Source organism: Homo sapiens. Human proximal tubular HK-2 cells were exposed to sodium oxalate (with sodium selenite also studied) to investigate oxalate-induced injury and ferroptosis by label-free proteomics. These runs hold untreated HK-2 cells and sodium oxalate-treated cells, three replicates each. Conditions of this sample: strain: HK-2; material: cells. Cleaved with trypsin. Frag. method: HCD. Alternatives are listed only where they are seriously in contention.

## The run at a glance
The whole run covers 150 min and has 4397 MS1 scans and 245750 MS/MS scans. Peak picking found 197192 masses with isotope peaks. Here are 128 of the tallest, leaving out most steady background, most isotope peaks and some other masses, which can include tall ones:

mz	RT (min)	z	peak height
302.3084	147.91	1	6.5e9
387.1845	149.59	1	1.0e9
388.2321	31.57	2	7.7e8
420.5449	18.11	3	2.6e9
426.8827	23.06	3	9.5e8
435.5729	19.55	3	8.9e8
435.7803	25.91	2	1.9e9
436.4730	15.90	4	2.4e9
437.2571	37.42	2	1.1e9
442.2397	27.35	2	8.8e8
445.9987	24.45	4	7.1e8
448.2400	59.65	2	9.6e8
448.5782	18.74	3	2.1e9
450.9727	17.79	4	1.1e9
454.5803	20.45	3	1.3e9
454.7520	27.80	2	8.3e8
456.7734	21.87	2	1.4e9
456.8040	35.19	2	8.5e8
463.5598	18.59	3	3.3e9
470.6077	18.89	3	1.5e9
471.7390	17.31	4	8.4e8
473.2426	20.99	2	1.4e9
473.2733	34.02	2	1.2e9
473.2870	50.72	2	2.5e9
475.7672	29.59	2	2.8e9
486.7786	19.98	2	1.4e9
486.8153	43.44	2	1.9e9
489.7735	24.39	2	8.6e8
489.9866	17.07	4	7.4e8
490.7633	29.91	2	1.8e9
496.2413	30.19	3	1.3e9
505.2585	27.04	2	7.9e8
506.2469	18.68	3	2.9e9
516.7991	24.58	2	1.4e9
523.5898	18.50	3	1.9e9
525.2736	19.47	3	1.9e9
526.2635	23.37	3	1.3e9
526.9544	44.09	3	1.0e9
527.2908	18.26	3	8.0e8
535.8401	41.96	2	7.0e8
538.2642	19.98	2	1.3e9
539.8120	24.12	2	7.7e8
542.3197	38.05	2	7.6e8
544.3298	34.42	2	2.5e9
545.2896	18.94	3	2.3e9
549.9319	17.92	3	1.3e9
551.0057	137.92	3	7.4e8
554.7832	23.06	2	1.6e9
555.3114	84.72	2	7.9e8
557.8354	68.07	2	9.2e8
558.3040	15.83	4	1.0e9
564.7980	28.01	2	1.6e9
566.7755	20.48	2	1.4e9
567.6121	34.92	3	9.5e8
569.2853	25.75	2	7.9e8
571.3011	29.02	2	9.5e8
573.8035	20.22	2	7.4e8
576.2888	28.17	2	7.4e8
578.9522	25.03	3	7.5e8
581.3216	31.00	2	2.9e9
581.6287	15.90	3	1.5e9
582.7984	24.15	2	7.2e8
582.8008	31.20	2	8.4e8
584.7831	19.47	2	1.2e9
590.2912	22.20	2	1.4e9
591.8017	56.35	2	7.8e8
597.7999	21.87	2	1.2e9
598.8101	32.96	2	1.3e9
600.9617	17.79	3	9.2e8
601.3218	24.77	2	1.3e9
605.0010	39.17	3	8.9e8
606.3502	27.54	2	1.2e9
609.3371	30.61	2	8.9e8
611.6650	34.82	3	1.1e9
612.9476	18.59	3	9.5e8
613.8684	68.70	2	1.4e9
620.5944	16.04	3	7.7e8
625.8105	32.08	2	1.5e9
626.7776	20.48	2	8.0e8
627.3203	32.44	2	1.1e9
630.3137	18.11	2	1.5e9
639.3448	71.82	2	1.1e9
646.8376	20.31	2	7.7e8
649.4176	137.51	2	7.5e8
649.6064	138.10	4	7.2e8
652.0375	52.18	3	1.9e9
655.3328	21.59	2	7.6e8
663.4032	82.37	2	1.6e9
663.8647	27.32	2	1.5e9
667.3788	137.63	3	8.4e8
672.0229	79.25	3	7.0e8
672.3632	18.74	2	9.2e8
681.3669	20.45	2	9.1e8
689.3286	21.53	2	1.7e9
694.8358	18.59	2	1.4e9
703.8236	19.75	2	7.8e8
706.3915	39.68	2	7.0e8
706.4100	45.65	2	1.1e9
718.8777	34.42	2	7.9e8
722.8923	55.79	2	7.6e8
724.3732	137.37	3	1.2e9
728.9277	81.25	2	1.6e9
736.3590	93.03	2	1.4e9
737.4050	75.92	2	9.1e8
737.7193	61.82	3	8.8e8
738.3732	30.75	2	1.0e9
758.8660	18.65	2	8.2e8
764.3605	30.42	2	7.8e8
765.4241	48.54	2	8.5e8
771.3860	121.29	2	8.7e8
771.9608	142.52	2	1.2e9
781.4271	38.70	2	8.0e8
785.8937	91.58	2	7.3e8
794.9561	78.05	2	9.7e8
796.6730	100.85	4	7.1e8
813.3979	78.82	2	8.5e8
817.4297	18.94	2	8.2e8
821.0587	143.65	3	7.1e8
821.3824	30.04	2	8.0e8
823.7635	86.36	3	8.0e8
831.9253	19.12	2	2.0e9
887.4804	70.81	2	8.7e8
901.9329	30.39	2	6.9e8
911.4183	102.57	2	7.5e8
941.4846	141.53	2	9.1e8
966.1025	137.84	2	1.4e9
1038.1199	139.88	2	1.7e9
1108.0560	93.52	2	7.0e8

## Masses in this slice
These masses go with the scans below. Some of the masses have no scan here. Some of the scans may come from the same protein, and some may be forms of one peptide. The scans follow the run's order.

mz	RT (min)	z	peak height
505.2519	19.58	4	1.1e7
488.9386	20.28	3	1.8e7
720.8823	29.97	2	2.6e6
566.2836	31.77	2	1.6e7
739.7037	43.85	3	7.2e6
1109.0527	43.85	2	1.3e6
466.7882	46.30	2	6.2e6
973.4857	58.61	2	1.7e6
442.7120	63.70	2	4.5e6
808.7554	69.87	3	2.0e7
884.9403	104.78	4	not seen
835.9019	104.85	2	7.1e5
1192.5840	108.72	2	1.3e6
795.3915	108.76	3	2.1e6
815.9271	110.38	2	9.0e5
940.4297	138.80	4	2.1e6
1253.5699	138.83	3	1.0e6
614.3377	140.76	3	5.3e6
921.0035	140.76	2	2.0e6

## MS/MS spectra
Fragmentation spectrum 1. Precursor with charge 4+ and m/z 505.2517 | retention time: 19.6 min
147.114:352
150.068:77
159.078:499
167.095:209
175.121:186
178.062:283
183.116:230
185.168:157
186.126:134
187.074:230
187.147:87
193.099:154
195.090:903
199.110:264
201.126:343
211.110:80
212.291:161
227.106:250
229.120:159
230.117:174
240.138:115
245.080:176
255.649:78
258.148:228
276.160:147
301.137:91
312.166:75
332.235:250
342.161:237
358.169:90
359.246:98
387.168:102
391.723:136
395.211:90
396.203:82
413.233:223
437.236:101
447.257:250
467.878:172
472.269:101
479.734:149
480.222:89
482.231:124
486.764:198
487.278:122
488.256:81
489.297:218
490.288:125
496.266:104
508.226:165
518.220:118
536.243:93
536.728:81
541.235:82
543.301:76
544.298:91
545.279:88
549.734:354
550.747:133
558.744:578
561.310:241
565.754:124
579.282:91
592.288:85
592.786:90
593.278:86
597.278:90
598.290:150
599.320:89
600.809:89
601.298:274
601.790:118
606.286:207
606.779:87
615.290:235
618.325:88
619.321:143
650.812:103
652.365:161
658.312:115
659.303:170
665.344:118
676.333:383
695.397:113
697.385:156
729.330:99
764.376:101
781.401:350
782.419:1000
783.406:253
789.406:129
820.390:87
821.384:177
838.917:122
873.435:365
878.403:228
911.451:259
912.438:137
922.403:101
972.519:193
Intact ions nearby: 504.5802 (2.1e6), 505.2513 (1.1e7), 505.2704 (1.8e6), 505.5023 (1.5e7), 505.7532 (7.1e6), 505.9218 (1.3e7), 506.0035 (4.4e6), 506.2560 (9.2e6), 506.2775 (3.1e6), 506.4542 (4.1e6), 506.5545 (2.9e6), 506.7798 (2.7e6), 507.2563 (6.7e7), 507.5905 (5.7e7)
Peak labels: 147.114 = y1 +K, 332.235 = y3 +GK, 447.257 = y4 +D, 561.310 = y5 +N, 676.333 = y6 +D, 789.406 = y7 +L, 395.211 = y7^2, 599.320 = y11^2, 838.917 = y15^2, 912.438 = y16^2 +F, 195.090 = b2 +GH, 342.161 = b3 +F, 508.226 = b9^2, 558.744 = b10^2 +T, 615.290 = b11^2 +L, 729.330 = b13^2 +LD, 543.301 = y5-18, 658.312 = y6-18, 659.303 = y6-17, 549.734 = b10-18^2, 606.286 = b11-18^2, 167.095 = a2
Peptide candidates:
#1 GHFGC(+57.02)VYHGTLLDNDGKK | 0.99
Protein: Hepatocyte growth factor receptor (MET, P08581)

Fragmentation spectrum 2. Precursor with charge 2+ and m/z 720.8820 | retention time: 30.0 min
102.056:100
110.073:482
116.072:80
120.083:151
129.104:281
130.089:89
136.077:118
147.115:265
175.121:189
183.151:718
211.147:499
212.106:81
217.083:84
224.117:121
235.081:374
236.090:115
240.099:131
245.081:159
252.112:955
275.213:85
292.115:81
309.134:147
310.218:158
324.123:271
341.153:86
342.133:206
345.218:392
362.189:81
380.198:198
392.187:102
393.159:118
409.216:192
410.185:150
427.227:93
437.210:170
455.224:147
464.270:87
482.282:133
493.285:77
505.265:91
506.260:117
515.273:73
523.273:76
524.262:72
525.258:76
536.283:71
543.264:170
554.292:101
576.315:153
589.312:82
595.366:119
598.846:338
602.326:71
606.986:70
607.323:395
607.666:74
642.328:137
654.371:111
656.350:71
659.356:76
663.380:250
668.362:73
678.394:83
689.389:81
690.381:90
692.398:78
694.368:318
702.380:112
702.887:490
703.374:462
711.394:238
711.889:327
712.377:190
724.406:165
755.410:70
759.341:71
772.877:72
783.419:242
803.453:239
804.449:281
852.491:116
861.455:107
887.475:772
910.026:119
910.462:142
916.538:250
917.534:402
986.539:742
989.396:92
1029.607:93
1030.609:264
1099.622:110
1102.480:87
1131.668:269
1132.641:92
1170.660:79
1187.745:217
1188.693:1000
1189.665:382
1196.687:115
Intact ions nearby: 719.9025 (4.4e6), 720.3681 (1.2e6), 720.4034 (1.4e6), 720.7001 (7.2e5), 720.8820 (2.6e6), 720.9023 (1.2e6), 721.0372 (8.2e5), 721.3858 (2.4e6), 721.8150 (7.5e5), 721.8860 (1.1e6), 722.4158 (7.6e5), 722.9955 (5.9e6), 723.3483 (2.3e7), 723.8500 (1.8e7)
Peak labels: 147.115 = y1 +K, 345.218 = y3 +PT, 482.282 = y4 +H, 595.366 = y5 +I, 724.406 = y6 +E, 887.475 = y7 +Y, 986.539 = y8 +V, 1099.622 = y9 +I, 1196.687 = y10 +P, 598.846 = y10^2, 656.350 = y11^2 +D, 245.081 = b2 +ED, 342.133 = b3 +P, 455.224 = b4 +I, 554.292 = b5 +V, 129.104 = y1-18, 130.089 = y1-17, 464.270 = y4-18, 324.123 = b3-18, 437.210 = b4-18, 536.283 = b5-18, 102.056 = a1, 217.083 = a2, 427.227 = a4, 711.889 = prec-18^2, 712.377 = prec-17^2, 310.218 = internal PIV, 362.189 = internal EIH-18, 380.198 = internal EIH, 392.187 = internal VYE, 543.264 = internal YEIH, 602.326 = internal PIVYE, 110.073 = imm H, 136.077 = imm Y
Peptide candidates:
#1 EDPIVYEIHPTK | 0.99
Protein: Hepatocyte growth factor receptor (MET, P08581)

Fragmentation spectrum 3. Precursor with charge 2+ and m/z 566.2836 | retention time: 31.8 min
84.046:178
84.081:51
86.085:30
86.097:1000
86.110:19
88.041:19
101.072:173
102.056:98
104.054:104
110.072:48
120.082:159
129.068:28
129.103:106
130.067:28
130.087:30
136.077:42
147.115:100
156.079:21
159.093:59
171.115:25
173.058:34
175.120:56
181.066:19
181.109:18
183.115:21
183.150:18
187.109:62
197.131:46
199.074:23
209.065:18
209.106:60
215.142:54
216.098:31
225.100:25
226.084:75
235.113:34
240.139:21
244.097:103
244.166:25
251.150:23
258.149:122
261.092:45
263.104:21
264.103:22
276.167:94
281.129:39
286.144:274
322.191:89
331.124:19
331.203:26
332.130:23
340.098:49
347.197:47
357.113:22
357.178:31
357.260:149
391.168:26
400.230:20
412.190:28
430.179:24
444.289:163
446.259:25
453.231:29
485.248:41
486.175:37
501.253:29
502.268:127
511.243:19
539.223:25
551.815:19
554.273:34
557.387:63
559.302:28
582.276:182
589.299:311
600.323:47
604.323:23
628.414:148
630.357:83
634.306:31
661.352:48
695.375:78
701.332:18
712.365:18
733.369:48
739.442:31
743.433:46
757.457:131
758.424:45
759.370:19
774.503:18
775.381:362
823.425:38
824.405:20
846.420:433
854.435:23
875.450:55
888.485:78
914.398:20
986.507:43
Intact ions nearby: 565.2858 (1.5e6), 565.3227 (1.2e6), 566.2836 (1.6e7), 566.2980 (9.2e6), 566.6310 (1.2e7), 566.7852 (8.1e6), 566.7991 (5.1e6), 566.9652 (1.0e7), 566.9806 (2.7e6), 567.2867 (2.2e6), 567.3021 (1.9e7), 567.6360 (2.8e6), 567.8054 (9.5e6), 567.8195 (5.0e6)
Peak labels: 175.120 = y1 +R, 276.167 = y2 +T, 502.268 = y4 +PE, 589.299 = y5 +S, 775.381 = y6 +W, 846.420 = y7 +A, 173.058 = b2 +DG, 286.144 = b3 +I, 357.178 = b4 +A, 485.248 = y4-17, 88.041 = a1, 258.149 = a3, 171.115 = internal GI, 84.046 = imm E-18, 86.097 = imm L/I, 102.056 = imm E, 159.093 = imm W
Peptide candidates:
#1 DGIAWSPETR | 0.99
Protein: Nucleoporin Nup37 (NUP37, Q8NFH4)

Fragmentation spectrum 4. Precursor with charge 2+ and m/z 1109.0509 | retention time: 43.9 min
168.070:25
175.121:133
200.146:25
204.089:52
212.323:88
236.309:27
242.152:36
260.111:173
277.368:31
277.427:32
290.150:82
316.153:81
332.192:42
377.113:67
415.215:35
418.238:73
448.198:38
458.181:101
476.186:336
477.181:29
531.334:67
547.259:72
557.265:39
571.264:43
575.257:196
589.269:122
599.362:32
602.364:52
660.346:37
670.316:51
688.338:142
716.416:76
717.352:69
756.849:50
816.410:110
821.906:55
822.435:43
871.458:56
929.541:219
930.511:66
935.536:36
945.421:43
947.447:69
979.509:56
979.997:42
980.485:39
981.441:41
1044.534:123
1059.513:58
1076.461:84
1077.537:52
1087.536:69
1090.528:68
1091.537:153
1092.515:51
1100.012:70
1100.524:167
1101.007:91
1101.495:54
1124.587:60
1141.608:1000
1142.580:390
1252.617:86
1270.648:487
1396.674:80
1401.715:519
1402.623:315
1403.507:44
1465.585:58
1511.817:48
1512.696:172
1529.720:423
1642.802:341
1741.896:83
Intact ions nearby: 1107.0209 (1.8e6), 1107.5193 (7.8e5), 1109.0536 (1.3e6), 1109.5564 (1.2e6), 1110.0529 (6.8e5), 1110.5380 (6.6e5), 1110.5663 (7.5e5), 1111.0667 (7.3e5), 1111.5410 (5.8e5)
Peak labels: 175.121 = y1 +R, 290.150 = y2 +D, 418.238 = y3 +K, 531.334 = y4 +L, 602.364 = y5 +A, 716.416 = y6 +N, 929.541 = y8 +NV, 1044.534 = y9 +D, 1141.608 = y10 +P, 1270.648 = y11 +E, 1401.715 = y12 +M, 1529.720 = y13 +Q, 1642.802 = y14 +L, 821.906 = y14^2, 1741.896 = y15 +V, 871.458 = y15^2, 979.509 = y17^2 +SE, 1059.513 = y18^2 +C(+57.02), 260.111 = b2 +VC(+57.02), 476.186 = b4 +SE, 575.257 = b5 +V, 688.338 = b6 +L, 816.410 = b7 +Q, 947.447 = b8 +M, 1076.461 = b9 +E, 1402.623 = b12 +PDN, 1124.587 = y10-17, 1252.617 = y11-18, 1512.696 = y13-17, 756.849 = y13-17^2, 458.181 = b4-18, 670.316 = b6-18, 547.259 = a5, 660.346 = a6, 1100.012 = prec-18^2, 1100.524 = prec-17^2, 242.152 = internal LQ, 316.153 = internal SEV
Peptide candidates:
#1 VC(+57.02)SEVLQMEPDNVNALKDR | 0.99
Protein: DnaJ homolog subfamily C member 3 (DNAJC3, Q13217)

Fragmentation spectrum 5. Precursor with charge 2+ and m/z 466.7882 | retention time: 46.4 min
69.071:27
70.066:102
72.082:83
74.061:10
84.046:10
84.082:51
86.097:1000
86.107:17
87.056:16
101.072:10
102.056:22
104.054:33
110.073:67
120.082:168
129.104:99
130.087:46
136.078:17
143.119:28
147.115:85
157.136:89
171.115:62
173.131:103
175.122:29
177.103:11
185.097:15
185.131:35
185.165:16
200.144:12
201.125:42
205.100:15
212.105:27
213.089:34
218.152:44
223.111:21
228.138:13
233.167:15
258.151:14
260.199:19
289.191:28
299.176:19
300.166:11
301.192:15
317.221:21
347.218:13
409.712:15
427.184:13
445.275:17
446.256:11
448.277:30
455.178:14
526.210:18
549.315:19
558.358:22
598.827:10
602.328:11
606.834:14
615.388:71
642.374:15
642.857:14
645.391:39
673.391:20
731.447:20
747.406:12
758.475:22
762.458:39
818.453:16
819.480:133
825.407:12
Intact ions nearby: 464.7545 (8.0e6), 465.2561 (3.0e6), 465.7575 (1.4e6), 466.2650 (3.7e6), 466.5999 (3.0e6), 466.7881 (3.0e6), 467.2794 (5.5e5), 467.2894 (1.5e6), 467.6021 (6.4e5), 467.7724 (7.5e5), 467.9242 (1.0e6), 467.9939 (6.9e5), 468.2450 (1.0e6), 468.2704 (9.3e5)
Peak labels: 147.115 = y1 +K, 218.152 = y2 +A, 317.221 = y3 +V, 615.388 = y6 +GLQ, 762.458 = y7 +F, 819.480 = y8 +G, 171.115 = b2 +IG, 129.104 = y1-18, 130.087 = y1-17, 201.125 = y2-17, 143.119 = a2, 177.103 = internal GF-28, 205.100 = internal GF, 228.138 = internal QV, 299.176 = internal GLQ, 72.082 = imm V, 84.046 = imm Q-17, 84.082 = imm K-17, 86.097 = imm L/I, 101.072 = imm Q, 120.082 = imm F
Peptide candidates:
#1 IGFGLQVAK | 0.99
Protein: Hepatocyte growth factor receptor (MET, P08581)

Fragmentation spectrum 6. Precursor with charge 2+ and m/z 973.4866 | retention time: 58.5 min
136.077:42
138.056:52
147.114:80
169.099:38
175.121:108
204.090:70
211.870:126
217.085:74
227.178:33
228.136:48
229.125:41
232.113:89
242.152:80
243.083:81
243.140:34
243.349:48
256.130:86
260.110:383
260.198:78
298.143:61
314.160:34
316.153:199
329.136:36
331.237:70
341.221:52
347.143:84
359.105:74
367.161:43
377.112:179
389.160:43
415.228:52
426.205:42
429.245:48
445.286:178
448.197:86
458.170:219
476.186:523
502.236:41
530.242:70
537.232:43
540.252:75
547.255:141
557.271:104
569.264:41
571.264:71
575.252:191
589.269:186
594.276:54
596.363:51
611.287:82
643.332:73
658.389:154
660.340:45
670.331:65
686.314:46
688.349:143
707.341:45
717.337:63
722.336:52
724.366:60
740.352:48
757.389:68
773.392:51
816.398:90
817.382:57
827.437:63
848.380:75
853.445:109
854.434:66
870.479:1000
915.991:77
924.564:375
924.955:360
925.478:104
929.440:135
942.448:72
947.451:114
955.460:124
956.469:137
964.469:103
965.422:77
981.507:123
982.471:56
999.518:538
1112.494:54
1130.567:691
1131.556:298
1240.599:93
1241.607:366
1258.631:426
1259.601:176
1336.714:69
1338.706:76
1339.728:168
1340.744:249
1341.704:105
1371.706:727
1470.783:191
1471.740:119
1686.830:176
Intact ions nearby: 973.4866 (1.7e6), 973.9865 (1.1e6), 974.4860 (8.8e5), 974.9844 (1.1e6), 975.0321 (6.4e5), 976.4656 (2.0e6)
Relative to scan 4, the neutral mass is about 271.13 Da lighter. Shared peaks include that scan's b2, b4, b5, b6, b7 and b8. Moved by the same mass: scan 4's y3 to 147.114 (y1 here), y4 to 260.198 (y2 here), y5 to 331.237 (y3 here), y6 to 445.286 (y4 here), y10 to 870.479 (y8 here).
Peak labels: 147.114 = y1 +K, 260.198 = y2 +L, 331.237 = y3 +A, 445.286 = y4 +N, 658.389 = y6 +NV, 870.479 = y8 +PD, 999.518 = y9 +E, 1130.567 = y10 +M, 1258.631 = y11 +Q, 1371.706 = y12 +L, 1470.783 = y13 +V, 1686.830 = y15 +SE, 260.110 = b2 +VC(+57.02), 347.143 = b3 +S, 476.186 = b4 +E, 575.252 = b5 +V, 688.349 = b6 +L, 816.398 = b7 +Q, 947.451 = b8 +M, 853.445 = y8-17, 981.507 = y9-18, 557.271 = y10-17^2, 1240.599 = y11-18, 1241.607 = y11-17, 329.136 = b3-18, 458.170 = b4-18, 670.331 = b6-18, 929.440 = b8-18, 232.113 = a2, 660.340 = a6, 964.469 = prec-18^2, 217.085 = internal SE, 242.152 = internal LQ, 298.143 = internal SEV-18, 316.153 = internal SEV, 341.221 = internal VLQ, 426.205 = internal PDNV, 502.236 = internal LQME, 611.287 = internal PDNVNA
Peptide candidates:
#1 VC(+57.02)SEVLQMEPDNVNALK | 0.99
Protein: DnaJ homolog subfamily C member 3 (DNAJC3, Q13217)

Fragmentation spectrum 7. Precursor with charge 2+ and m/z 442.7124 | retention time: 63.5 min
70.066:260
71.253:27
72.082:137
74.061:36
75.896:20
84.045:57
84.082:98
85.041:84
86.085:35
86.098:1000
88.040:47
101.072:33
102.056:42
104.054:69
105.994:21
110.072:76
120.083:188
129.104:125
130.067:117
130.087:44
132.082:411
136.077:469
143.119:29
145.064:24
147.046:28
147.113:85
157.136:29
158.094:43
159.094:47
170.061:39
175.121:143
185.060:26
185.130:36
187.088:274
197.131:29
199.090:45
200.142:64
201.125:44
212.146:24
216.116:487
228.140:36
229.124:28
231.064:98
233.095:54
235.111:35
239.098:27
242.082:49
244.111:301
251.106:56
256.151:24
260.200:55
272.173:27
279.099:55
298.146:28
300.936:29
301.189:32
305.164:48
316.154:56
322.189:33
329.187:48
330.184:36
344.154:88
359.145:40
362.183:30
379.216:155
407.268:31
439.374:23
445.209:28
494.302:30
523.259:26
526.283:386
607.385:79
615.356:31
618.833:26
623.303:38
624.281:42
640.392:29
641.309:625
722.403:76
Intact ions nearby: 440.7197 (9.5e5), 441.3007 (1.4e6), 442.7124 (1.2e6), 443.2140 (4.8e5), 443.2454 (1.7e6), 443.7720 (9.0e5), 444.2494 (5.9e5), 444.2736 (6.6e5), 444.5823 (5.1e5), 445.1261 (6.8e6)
Peak labels: 175.121 = y1 +R, 322.189 = y2 +F, 379.216 = y3 +G, 526.283 = y4 +F, 641.309 = y5 +D, 244.111 = b2 +GW, 359.145 = b3 +D, 158.094 = y1-17, 305.164 = y2-17, 362.183 = y3-17, 623.303 = y5-18, 624.281 = y5-17, 216.116 = a2, 88.040 = imm D, 120.083 = imm F, 159.094 = imm W
Peptide candidates:
#1 GWDFGFR | 0.99
Protein: Hepatocyte growth factor receptor (MET, P08581)

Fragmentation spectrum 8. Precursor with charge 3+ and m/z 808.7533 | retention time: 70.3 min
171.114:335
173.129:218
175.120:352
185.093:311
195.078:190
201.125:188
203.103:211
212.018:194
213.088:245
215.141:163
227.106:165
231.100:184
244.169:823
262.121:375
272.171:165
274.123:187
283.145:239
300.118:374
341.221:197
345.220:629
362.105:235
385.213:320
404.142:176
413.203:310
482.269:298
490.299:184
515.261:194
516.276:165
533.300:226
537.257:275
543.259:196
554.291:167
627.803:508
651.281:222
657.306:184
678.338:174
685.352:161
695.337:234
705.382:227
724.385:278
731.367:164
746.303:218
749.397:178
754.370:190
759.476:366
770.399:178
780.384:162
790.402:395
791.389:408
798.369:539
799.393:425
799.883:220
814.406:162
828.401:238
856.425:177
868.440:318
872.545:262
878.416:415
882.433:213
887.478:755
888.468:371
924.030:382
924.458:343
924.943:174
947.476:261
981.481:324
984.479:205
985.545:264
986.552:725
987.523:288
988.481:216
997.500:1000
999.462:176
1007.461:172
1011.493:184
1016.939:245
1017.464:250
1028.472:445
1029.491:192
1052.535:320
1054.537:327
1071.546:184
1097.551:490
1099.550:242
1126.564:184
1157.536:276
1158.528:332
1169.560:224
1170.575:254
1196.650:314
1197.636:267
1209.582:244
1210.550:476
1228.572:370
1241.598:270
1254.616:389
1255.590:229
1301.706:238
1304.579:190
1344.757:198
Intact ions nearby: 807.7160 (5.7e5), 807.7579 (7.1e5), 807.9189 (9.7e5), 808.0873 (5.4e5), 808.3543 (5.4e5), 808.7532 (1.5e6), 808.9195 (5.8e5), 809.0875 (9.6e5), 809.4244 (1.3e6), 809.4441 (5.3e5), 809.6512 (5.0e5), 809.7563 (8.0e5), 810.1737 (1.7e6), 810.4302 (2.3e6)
Relative to scan 2, the neutral mass is about 983.49 Da heavier. Shared peaks include that scan's y3, y4 and y7. Shifted by that mass: scan 2's b2 to 1228.572 (b10 here).
Peak labels: 345.220 = y3 +PTK, 482.269 = y4 +H, 724.385 = y6 +EI, 887.478 = y7 +Y, 1196.650 = y10 +PIV, 997.500 = y16^2, 1097.551 = y18^2 +SI, 231.100 = b2 +ET, 984.479 = b8, 1228.572 = b10 +ED, 790.402 = y13-17^2, 988.481 = y16-18^2, 213.088 = b2-18, 300.118 = b3-18, 413.203 = b4-18, 1210.550 = b10-18, 203.103 = a2, 543.259 = internal YEIH
Peptide candidates:
#1 ETSIFSYREDPIVYEIHPTK | 0.90
Protein: Hepatocyte growth factor receptor (MET, P08581)

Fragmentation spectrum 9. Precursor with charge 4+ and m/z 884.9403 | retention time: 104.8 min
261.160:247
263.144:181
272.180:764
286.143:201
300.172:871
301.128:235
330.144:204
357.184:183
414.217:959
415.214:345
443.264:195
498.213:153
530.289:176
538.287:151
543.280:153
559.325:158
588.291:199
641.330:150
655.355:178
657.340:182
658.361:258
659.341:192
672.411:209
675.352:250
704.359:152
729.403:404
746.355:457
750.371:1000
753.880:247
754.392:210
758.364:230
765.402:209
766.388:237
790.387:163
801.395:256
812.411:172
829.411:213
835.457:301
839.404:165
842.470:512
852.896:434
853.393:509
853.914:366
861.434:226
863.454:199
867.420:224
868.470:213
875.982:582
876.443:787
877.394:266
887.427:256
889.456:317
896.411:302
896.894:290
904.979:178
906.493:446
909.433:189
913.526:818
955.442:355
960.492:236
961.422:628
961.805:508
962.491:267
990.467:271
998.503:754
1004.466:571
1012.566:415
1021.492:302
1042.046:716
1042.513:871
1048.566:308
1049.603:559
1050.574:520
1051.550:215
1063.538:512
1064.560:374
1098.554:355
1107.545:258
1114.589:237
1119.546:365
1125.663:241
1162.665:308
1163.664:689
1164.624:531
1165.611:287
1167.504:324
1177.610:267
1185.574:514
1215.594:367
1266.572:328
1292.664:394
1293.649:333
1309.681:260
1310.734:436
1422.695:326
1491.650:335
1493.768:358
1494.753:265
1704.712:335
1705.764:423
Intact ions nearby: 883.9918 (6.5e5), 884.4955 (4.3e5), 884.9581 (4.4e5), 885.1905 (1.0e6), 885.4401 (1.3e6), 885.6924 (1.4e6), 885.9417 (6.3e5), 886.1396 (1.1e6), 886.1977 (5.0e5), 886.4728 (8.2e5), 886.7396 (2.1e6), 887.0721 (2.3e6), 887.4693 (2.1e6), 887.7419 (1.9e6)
Peak labels: 750.371 = y6, 887.427 = y7 +H, 852.896 = y14^2, 896.411 = y15^2 +S, 1021.492 = y17^2 +LH, 300.172 = b2 +IW, 414.217 = b3 +N, 272.180 = a2, 853.393 = y14^2 isotope
Peptide candidates:
#1 IWNLEGVQTAHFVLHSPGMSVC(+57.02)WHPEETFK | 0.60
Protein: Nucleoporin Nup37 (NUP37, Q8NFH4), if the peptide is right

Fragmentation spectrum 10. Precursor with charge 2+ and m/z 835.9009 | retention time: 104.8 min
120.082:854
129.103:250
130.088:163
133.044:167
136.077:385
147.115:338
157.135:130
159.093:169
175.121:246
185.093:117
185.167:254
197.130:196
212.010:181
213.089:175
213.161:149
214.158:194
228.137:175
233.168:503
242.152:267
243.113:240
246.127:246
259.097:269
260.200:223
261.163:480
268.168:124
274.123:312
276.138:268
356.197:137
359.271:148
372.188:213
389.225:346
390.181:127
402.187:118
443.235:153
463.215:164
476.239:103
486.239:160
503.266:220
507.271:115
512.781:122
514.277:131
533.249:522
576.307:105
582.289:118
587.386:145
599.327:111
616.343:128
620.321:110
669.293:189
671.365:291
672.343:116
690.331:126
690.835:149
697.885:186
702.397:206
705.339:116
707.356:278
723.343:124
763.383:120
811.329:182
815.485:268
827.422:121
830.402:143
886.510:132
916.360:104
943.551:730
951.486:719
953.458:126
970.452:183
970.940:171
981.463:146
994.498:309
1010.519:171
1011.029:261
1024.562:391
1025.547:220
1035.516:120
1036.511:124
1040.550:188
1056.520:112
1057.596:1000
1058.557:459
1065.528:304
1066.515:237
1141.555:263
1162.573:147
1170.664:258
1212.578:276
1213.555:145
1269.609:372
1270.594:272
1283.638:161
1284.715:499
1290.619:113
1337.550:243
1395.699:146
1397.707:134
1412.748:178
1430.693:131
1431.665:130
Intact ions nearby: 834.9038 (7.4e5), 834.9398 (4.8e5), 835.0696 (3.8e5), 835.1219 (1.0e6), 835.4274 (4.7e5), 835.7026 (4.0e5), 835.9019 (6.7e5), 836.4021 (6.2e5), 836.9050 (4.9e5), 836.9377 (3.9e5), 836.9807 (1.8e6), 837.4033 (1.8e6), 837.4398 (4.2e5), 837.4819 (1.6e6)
Peak labels: 175.121 = y1 +R, 620.321 = y6, 707.356 = y7 +S, 951.486 = y9 +PF, 476.239 = y9^2, 1065.528 = y10 +N, 533.249 = y10^2, 1212.578 = y11 +F, 1269.609 = y12 +G, 274.123 = b2 +SW, 402.187 = b3 +Q, 690.331 = y7-17, 690.835 = y13-17^2, 246.127 = a2, 120.082 = imm F, 159.093 = imm W
Peptide candidates:
#1 SWQGFNPFSSGGPFR | 0.99
Protein: DnaJ homolog subfamily C member 3 (DNAJC3, Q13217)

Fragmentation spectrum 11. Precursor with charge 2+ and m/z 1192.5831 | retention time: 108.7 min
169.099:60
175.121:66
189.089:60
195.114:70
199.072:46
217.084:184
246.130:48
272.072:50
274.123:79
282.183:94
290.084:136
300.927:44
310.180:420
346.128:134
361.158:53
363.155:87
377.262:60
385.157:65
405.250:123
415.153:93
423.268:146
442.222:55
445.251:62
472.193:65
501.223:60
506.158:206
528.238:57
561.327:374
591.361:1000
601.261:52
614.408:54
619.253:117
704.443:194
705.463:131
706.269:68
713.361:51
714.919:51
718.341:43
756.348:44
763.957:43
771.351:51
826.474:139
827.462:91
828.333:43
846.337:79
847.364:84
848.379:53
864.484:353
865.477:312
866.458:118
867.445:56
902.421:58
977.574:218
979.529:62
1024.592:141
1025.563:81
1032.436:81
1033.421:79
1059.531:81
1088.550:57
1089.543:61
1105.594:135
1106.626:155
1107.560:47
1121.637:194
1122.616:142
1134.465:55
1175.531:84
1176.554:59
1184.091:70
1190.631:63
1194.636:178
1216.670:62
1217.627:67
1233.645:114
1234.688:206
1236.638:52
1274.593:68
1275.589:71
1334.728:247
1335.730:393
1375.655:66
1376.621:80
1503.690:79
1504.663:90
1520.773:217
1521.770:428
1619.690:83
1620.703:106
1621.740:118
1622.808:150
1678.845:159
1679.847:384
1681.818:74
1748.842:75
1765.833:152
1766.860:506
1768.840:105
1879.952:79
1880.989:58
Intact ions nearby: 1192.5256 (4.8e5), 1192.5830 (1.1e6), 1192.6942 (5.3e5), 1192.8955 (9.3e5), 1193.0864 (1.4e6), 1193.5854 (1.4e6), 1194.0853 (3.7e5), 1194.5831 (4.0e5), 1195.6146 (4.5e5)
Peak labels: 310.180 = y2 +YK, 423.268 = y3 +I, 591.361 = y5 +PA, 704.443 = y6 +L, 864.484 = y7 +C(+57.02), 977.574 = y8 +I, 1105.594 = y9 +Q, 1233.645 = y10 +Q, 1334.728 = y11 +T, 1520.773 = y12 +W, 1678.845 = y14 +GT, 217.084 = b2 +SE, 346.128 = b3 +E, 506.158 = b4 +C(+57.02), 619.253 = b5 +L, 706.269 = b6 +S, 1216.670 = y10-17, 1748.842 = y15-17, 199.072 = b2-18, 846.337 = b8-18, 1032.436 = b9-18, 189.089 = a2, 282.183 = internal LPA, 361.158 = internal C(+57.02)LS, 445.251 = internal PAIY, 1335.730 = y11 isotope
Peptide candidates:
#1 SEEC(+57.02)LSGTWTQQIC(+57.02)LPAIYK | 0.99
Protein: Hepatocyte growth factor receptor (MET, P08581)

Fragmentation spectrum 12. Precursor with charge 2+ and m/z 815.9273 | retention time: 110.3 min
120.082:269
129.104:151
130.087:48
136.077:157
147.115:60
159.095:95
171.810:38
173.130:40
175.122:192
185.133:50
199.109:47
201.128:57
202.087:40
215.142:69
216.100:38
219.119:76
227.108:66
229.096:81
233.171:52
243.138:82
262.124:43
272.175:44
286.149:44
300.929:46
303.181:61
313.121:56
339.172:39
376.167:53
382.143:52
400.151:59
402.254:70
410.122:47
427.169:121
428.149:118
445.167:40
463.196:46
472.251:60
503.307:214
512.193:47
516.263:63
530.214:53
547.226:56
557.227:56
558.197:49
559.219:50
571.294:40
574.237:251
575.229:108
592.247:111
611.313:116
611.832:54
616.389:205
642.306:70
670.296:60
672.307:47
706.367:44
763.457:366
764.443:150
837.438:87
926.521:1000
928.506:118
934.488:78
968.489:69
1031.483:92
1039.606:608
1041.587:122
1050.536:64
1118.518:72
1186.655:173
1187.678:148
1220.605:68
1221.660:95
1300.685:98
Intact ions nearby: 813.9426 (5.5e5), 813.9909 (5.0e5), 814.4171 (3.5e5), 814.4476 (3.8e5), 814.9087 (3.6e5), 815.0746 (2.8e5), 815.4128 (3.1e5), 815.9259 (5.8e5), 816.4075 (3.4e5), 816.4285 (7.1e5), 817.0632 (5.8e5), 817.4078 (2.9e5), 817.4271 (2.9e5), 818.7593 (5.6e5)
Peak labels: 175.122 = y1 +R, 303.181 = y2 +Q, 402.254 = y3 +V, 503.307 = y4 +T, 616.389 = y5 +L, 763.457 = y6 +F, 926.521 = y7 +Y, 1039.606 = y8 +I, 1186.655 = y9 +F, 1300.685 = y10 +N, 445.167 = b4, 592.247 = b5 +F, 286.149 = y2-17, 313.121 = b3-18, 427.169 = b4-18, 428.149 = b4-17, 574.237 = b5-18, 173.130 = internal TV-28, 201.128 = internal TV, 215.142 = internal LT, 229.096 = internal NN, 262.124 = internal NF, 376.167 = internal NNF, 463.196 = internal SNNF, 120.082 = imm F, 136.077 = imm Y
Peptide candidates:
#1 ESNNFIYFLTVQR | 0.99
Protein: Hepatocyte growth factor receptor (MET, P08581)

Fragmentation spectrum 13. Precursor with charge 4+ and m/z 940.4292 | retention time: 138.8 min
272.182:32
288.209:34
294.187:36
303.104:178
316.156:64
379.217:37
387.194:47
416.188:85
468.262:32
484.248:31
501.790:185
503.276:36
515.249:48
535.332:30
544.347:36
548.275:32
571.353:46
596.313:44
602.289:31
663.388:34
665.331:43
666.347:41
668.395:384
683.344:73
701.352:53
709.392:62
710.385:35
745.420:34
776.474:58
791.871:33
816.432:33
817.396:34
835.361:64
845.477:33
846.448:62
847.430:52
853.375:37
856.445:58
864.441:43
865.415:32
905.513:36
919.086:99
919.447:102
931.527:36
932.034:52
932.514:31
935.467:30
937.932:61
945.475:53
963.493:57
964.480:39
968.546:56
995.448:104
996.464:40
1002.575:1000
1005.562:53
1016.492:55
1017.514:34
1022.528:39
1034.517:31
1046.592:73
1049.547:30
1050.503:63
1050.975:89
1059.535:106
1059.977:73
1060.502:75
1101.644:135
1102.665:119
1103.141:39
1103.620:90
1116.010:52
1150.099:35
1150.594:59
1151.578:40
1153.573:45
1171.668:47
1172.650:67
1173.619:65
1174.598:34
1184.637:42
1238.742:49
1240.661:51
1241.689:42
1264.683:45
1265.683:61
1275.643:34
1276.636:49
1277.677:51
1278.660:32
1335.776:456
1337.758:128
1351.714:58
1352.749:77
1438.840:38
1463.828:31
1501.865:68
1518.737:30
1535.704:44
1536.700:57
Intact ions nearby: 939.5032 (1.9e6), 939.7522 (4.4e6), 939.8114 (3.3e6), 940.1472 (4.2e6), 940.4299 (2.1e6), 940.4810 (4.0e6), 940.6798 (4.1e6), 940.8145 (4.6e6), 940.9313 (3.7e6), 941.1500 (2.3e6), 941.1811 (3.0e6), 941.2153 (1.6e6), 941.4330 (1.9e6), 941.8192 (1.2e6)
Peak labels: 288.209 = y2 +IR, 387.194 = y6^2, 1016.492 = y8 +NE, 791.871 = y13^2, 937.932 = y15^2 +YE, 995.448 = y16^2 +D, 1116.010 = y18^2 +IQ, 548.275 = b5, 919.447 = b8 +IEE, 1050.503 = b9 +M, 1050.975 = y17-17^2
Peptide candidates:
#1 AEAYLIEEMYDEAIQDYETAQEHNENDQQIR | 0.90
Protein: DnaJ homolog subfamily C member 3 (DNAJC3, Q13217)
Probably mixed in: SLDAQSVYVATDSESYVPELQQLFK, charge 3, m/z 939.81; its peaks: 515.249 = b5, 535.332 = y4, 663.388 = y5, 701.352 = b7, 776.474 = y6, 905.513 = y7, 963.493 = b9, 1002.575 = y8, 1034.517 = b10, 1101.644 = y9

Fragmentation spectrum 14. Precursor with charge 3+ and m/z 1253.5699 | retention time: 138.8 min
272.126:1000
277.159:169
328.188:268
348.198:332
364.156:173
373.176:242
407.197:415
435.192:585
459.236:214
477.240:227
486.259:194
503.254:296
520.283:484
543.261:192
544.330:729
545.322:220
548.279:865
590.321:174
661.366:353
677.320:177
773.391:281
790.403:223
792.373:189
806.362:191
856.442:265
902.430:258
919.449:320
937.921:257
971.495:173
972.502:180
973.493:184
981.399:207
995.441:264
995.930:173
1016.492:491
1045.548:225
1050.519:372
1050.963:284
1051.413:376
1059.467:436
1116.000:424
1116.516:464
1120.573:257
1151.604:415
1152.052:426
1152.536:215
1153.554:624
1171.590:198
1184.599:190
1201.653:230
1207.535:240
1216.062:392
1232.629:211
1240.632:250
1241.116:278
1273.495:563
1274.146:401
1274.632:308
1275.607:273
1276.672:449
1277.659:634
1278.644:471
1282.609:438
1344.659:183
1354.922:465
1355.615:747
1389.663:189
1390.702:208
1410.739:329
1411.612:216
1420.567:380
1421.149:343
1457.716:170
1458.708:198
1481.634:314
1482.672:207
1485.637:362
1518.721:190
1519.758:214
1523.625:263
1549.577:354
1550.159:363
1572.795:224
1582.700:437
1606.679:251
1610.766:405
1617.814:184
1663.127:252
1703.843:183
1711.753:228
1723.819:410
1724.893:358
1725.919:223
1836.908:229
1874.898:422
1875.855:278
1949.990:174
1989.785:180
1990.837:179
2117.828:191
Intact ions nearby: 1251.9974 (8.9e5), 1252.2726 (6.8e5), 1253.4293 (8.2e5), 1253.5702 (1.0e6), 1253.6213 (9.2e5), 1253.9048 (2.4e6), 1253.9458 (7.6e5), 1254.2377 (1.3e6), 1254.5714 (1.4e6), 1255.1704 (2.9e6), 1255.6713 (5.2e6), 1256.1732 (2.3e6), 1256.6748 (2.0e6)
The same neutral mass as scan 13, in a different charge state and at about the same time. Recurring here: scan 13's b5, b8, y8, y15^2, y16^2 and y18^2.
Peak labels: 544.330 = y4, 773.391 = y6 +ND, 902.430 = y7 +E, 1016.492 = y8 +N, 1153.554 = y9 +H, 1282.609 = y10 +E, 1582.700 = y13 +TAQ, 1711.753 = y14 +E, 937.921 = y15^2 +Y, 995.441 = y16^2 +D, 1059.467 = y17^2 +Q, 1116.000 = y18^2 +I, 1216.062 = y20^2 +EA, 272.126 = b3 +AEA, 435.192 = b4 +Y, 548.279 = b5 +L, 661.366 = b6 +I, 790.403 = b7 +E, 919.449 = b8 +E, 1050.963 = y17-17^2, 1207.535 = y20-17^2, 1411.612 = y23-18^2, 407.197 = a4, 520.283 = a5, 348.198 = internal AYL, 364.156 = internal EAY, 477.240 = internal EAYL
Peptide candidates:
#1 AEAYLIEEMYDEAIQDYETAQEHNENDQQIR | 0.99
Protein: DnaJ homolog subfamily C member 3 (DNAJC3, Q13217)

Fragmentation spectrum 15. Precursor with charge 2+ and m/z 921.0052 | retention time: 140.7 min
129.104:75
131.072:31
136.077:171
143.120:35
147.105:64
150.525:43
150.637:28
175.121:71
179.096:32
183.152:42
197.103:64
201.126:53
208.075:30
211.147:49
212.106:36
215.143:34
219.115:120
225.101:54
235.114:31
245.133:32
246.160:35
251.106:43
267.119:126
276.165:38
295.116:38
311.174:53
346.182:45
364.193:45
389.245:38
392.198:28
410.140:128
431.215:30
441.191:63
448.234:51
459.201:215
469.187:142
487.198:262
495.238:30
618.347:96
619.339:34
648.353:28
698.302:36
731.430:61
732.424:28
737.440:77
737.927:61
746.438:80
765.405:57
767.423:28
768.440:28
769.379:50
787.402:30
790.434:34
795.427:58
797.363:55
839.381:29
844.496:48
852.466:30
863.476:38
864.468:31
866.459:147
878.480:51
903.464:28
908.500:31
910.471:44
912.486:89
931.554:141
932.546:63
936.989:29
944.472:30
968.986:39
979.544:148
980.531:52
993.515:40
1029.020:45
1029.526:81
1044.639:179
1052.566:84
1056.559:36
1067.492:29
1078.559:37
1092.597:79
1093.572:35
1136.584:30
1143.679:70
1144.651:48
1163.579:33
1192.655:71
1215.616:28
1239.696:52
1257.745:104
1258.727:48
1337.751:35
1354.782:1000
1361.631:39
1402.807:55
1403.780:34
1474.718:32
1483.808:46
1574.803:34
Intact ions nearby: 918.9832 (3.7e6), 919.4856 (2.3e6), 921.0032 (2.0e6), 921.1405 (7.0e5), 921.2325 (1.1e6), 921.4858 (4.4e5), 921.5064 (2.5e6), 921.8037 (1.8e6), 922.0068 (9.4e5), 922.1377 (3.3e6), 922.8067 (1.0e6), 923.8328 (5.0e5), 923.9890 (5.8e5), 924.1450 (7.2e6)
Peak labels: 175.121 = y1 +R, 448.234 = y3 +C(+57.02)L, 618.347 = y5 +GI, 731.430 = y6 +L, 844.496 = y7 +L, 931.554 = y8 +S, 1044.639 = y9 +L, 1143.679 = y10 +V, 1257.745 = y11 +N, 1354.782 = y12 +P, 746.438 = y13^2 +H, 863.476 = y15^2 +FS, 487.198 = b4, 698.302 = b6 +PN, 797.363 = b7 +V, 431.215 = y3-17, 1337.751 = y12-17, 737.440 = y13-18^2, 737.927 = y13-17^2, 469.187 = b4-18, 235.114 = a2, 459.201 = a4, 912.486 = prec-17^2, 311.174 = internal PNV
Peptide candidates:
#1 DFSHPNVLSLLGIC(+57.02)LR | 0.99
Protein: Hepatocyte growth factor receptor (MET, P08581)

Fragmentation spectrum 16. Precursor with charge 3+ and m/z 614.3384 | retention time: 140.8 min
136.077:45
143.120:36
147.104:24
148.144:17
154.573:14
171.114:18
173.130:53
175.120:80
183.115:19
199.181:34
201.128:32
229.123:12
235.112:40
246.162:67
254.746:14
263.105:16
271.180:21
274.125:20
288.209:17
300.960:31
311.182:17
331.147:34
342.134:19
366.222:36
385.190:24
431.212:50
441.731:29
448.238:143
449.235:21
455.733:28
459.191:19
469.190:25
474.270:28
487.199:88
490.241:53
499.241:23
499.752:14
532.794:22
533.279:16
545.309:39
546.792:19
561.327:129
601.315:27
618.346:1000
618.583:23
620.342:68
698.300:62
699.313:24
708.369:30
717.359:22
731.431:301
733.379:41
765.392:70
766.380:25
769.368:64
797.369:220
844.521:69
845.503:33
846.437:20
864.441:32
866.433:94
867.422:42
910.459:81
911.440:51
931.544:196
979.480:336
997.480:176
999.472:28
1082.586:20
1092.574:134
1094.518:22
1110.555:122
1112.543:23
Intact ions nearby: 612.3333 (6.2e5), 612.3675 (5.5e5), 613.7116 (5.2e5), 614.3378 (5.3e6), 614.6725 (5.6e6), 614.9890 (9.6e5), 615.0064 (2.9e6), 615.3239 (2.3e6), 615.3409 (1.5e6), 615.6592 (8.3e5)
The same neutral mass as scan 15, at another charge and at about the same time. Shared peaks include scan 15's b4, b6, b7, y1, y3, y5, y6 and y8.
Peak labels: 175.120 = y1 +R, 288.209 = y2 +L, 448.238 = y3 +C(+57.02), 561.327 = y4 +I, 618.346 = y5 +G, 731.431 = y6 +L, 366.222 = y6^2, 844.521 = y7 +L, 931.544 = y8 +S, 263.105 = b2 +DF, 487.199 = b4 +SH, 698.300 = b6 +PN, 797.369 = b7 +V, 910.459 = b8 +L, 455.733 = b8^2, 997.480 = b9 +S, 499.241 = b9^2, 1110.555 = b10 +L, 271.180 = y2-17, 431.212 = y3-17, 601.315 = y5-17, 469.190 = b4-18, 979.480 = b9-18, 490.241 = b9-18^2, 1092.574 = b10-18, 546.792 = b10-18^2, 235.112 = a2, 769.368 = a7, 143.120 = internal LG-28, 171.114 = internal LG, 173.130 = internal LS-28, 183.115 = internal LS-18, 201.128 = internal LS, 274.125 = internal IC(+57.02), 331.147 = internal GIC(+57.02)
Peptide candidates:
#1 DFSHPNVLSLLGIC(+57.02)LR | 0.99
Protein: Hepatocyte growth factor receptor (MET, P08581)

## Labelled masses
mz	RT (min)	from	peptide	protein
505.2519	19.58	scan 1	GHFGC(+57.02)VYHGTLLDNDGKK	MET
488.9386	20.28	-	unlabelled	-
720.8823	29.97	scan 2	EDPIVYEIHPTK	MET
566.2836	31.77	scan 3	DGIAWSPETR	NUP37
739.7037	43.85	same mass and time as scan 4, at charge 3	VC(+57.02)SEVLQMEPDNVNALKDR	DNAJC3
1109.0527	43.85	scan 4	VC(+57.02)SEVLQMEPDNVNALKDR	DNAJC3
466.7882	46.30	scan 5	IGFGLQVAK	MET
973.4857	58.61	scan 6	VC(+57.02)SEVLQMEPDNVNALK	DNAJC3
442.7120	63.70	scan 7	GWDFGFR	MET
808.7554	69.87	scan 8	ETSIFSYREDPIVYEIHPTK	MET
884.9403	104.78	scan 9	IWNLEGVQTAHFVLHSPGMSVC(+57.02)WHPEETFK (uncertain)	NUP37, if the peptide is right
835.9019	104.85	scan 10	SWQGFNPFSSGGPFR	DNAJC3
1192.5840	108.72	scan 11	SEEC(+57.02)LSGTWTQQIC(+57.02)LPAIYK	MET
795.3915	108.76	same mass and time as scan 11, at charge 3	SEEC(+57.02)LSGTWTQQIC(+57.02)LPAIYK	MET
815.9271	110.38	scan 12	ESNNFIYFLTVQR	MET
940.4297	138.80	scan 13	AEAYLIEEMYDEAIQDYETAQEHNENDQQIR	DNAJC3
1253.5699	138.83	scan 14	AEAYLIEEMYDEAIQDYETAQEHNENDQQIR	DNAJC3
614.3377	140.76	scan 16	DFSHPNVLSLLGIC(+57.02)LR	MET
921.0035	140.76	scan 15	DFSHPNVLSLLGIC(+57.02)LR	MET

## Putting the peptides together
- Scans 1, 2, 5, 7, 8, 11, 12, 15 and 16: 8 peptides of Hepatocyte growth factor receptor (MET, P08581). These scans cover residues 254-266, 548-567, 585-591, 732-751, 1087-1104, 1133-1148 and 1182-1190 of its 1390 residues.
- Scans 4, 6, 10, 13 and 14: 4 peptides of DnaJ homolog subfamily C member 3 (DNAJC3, Q13217). These scans cover residues 328-377 and 484-498 of its 504 residues.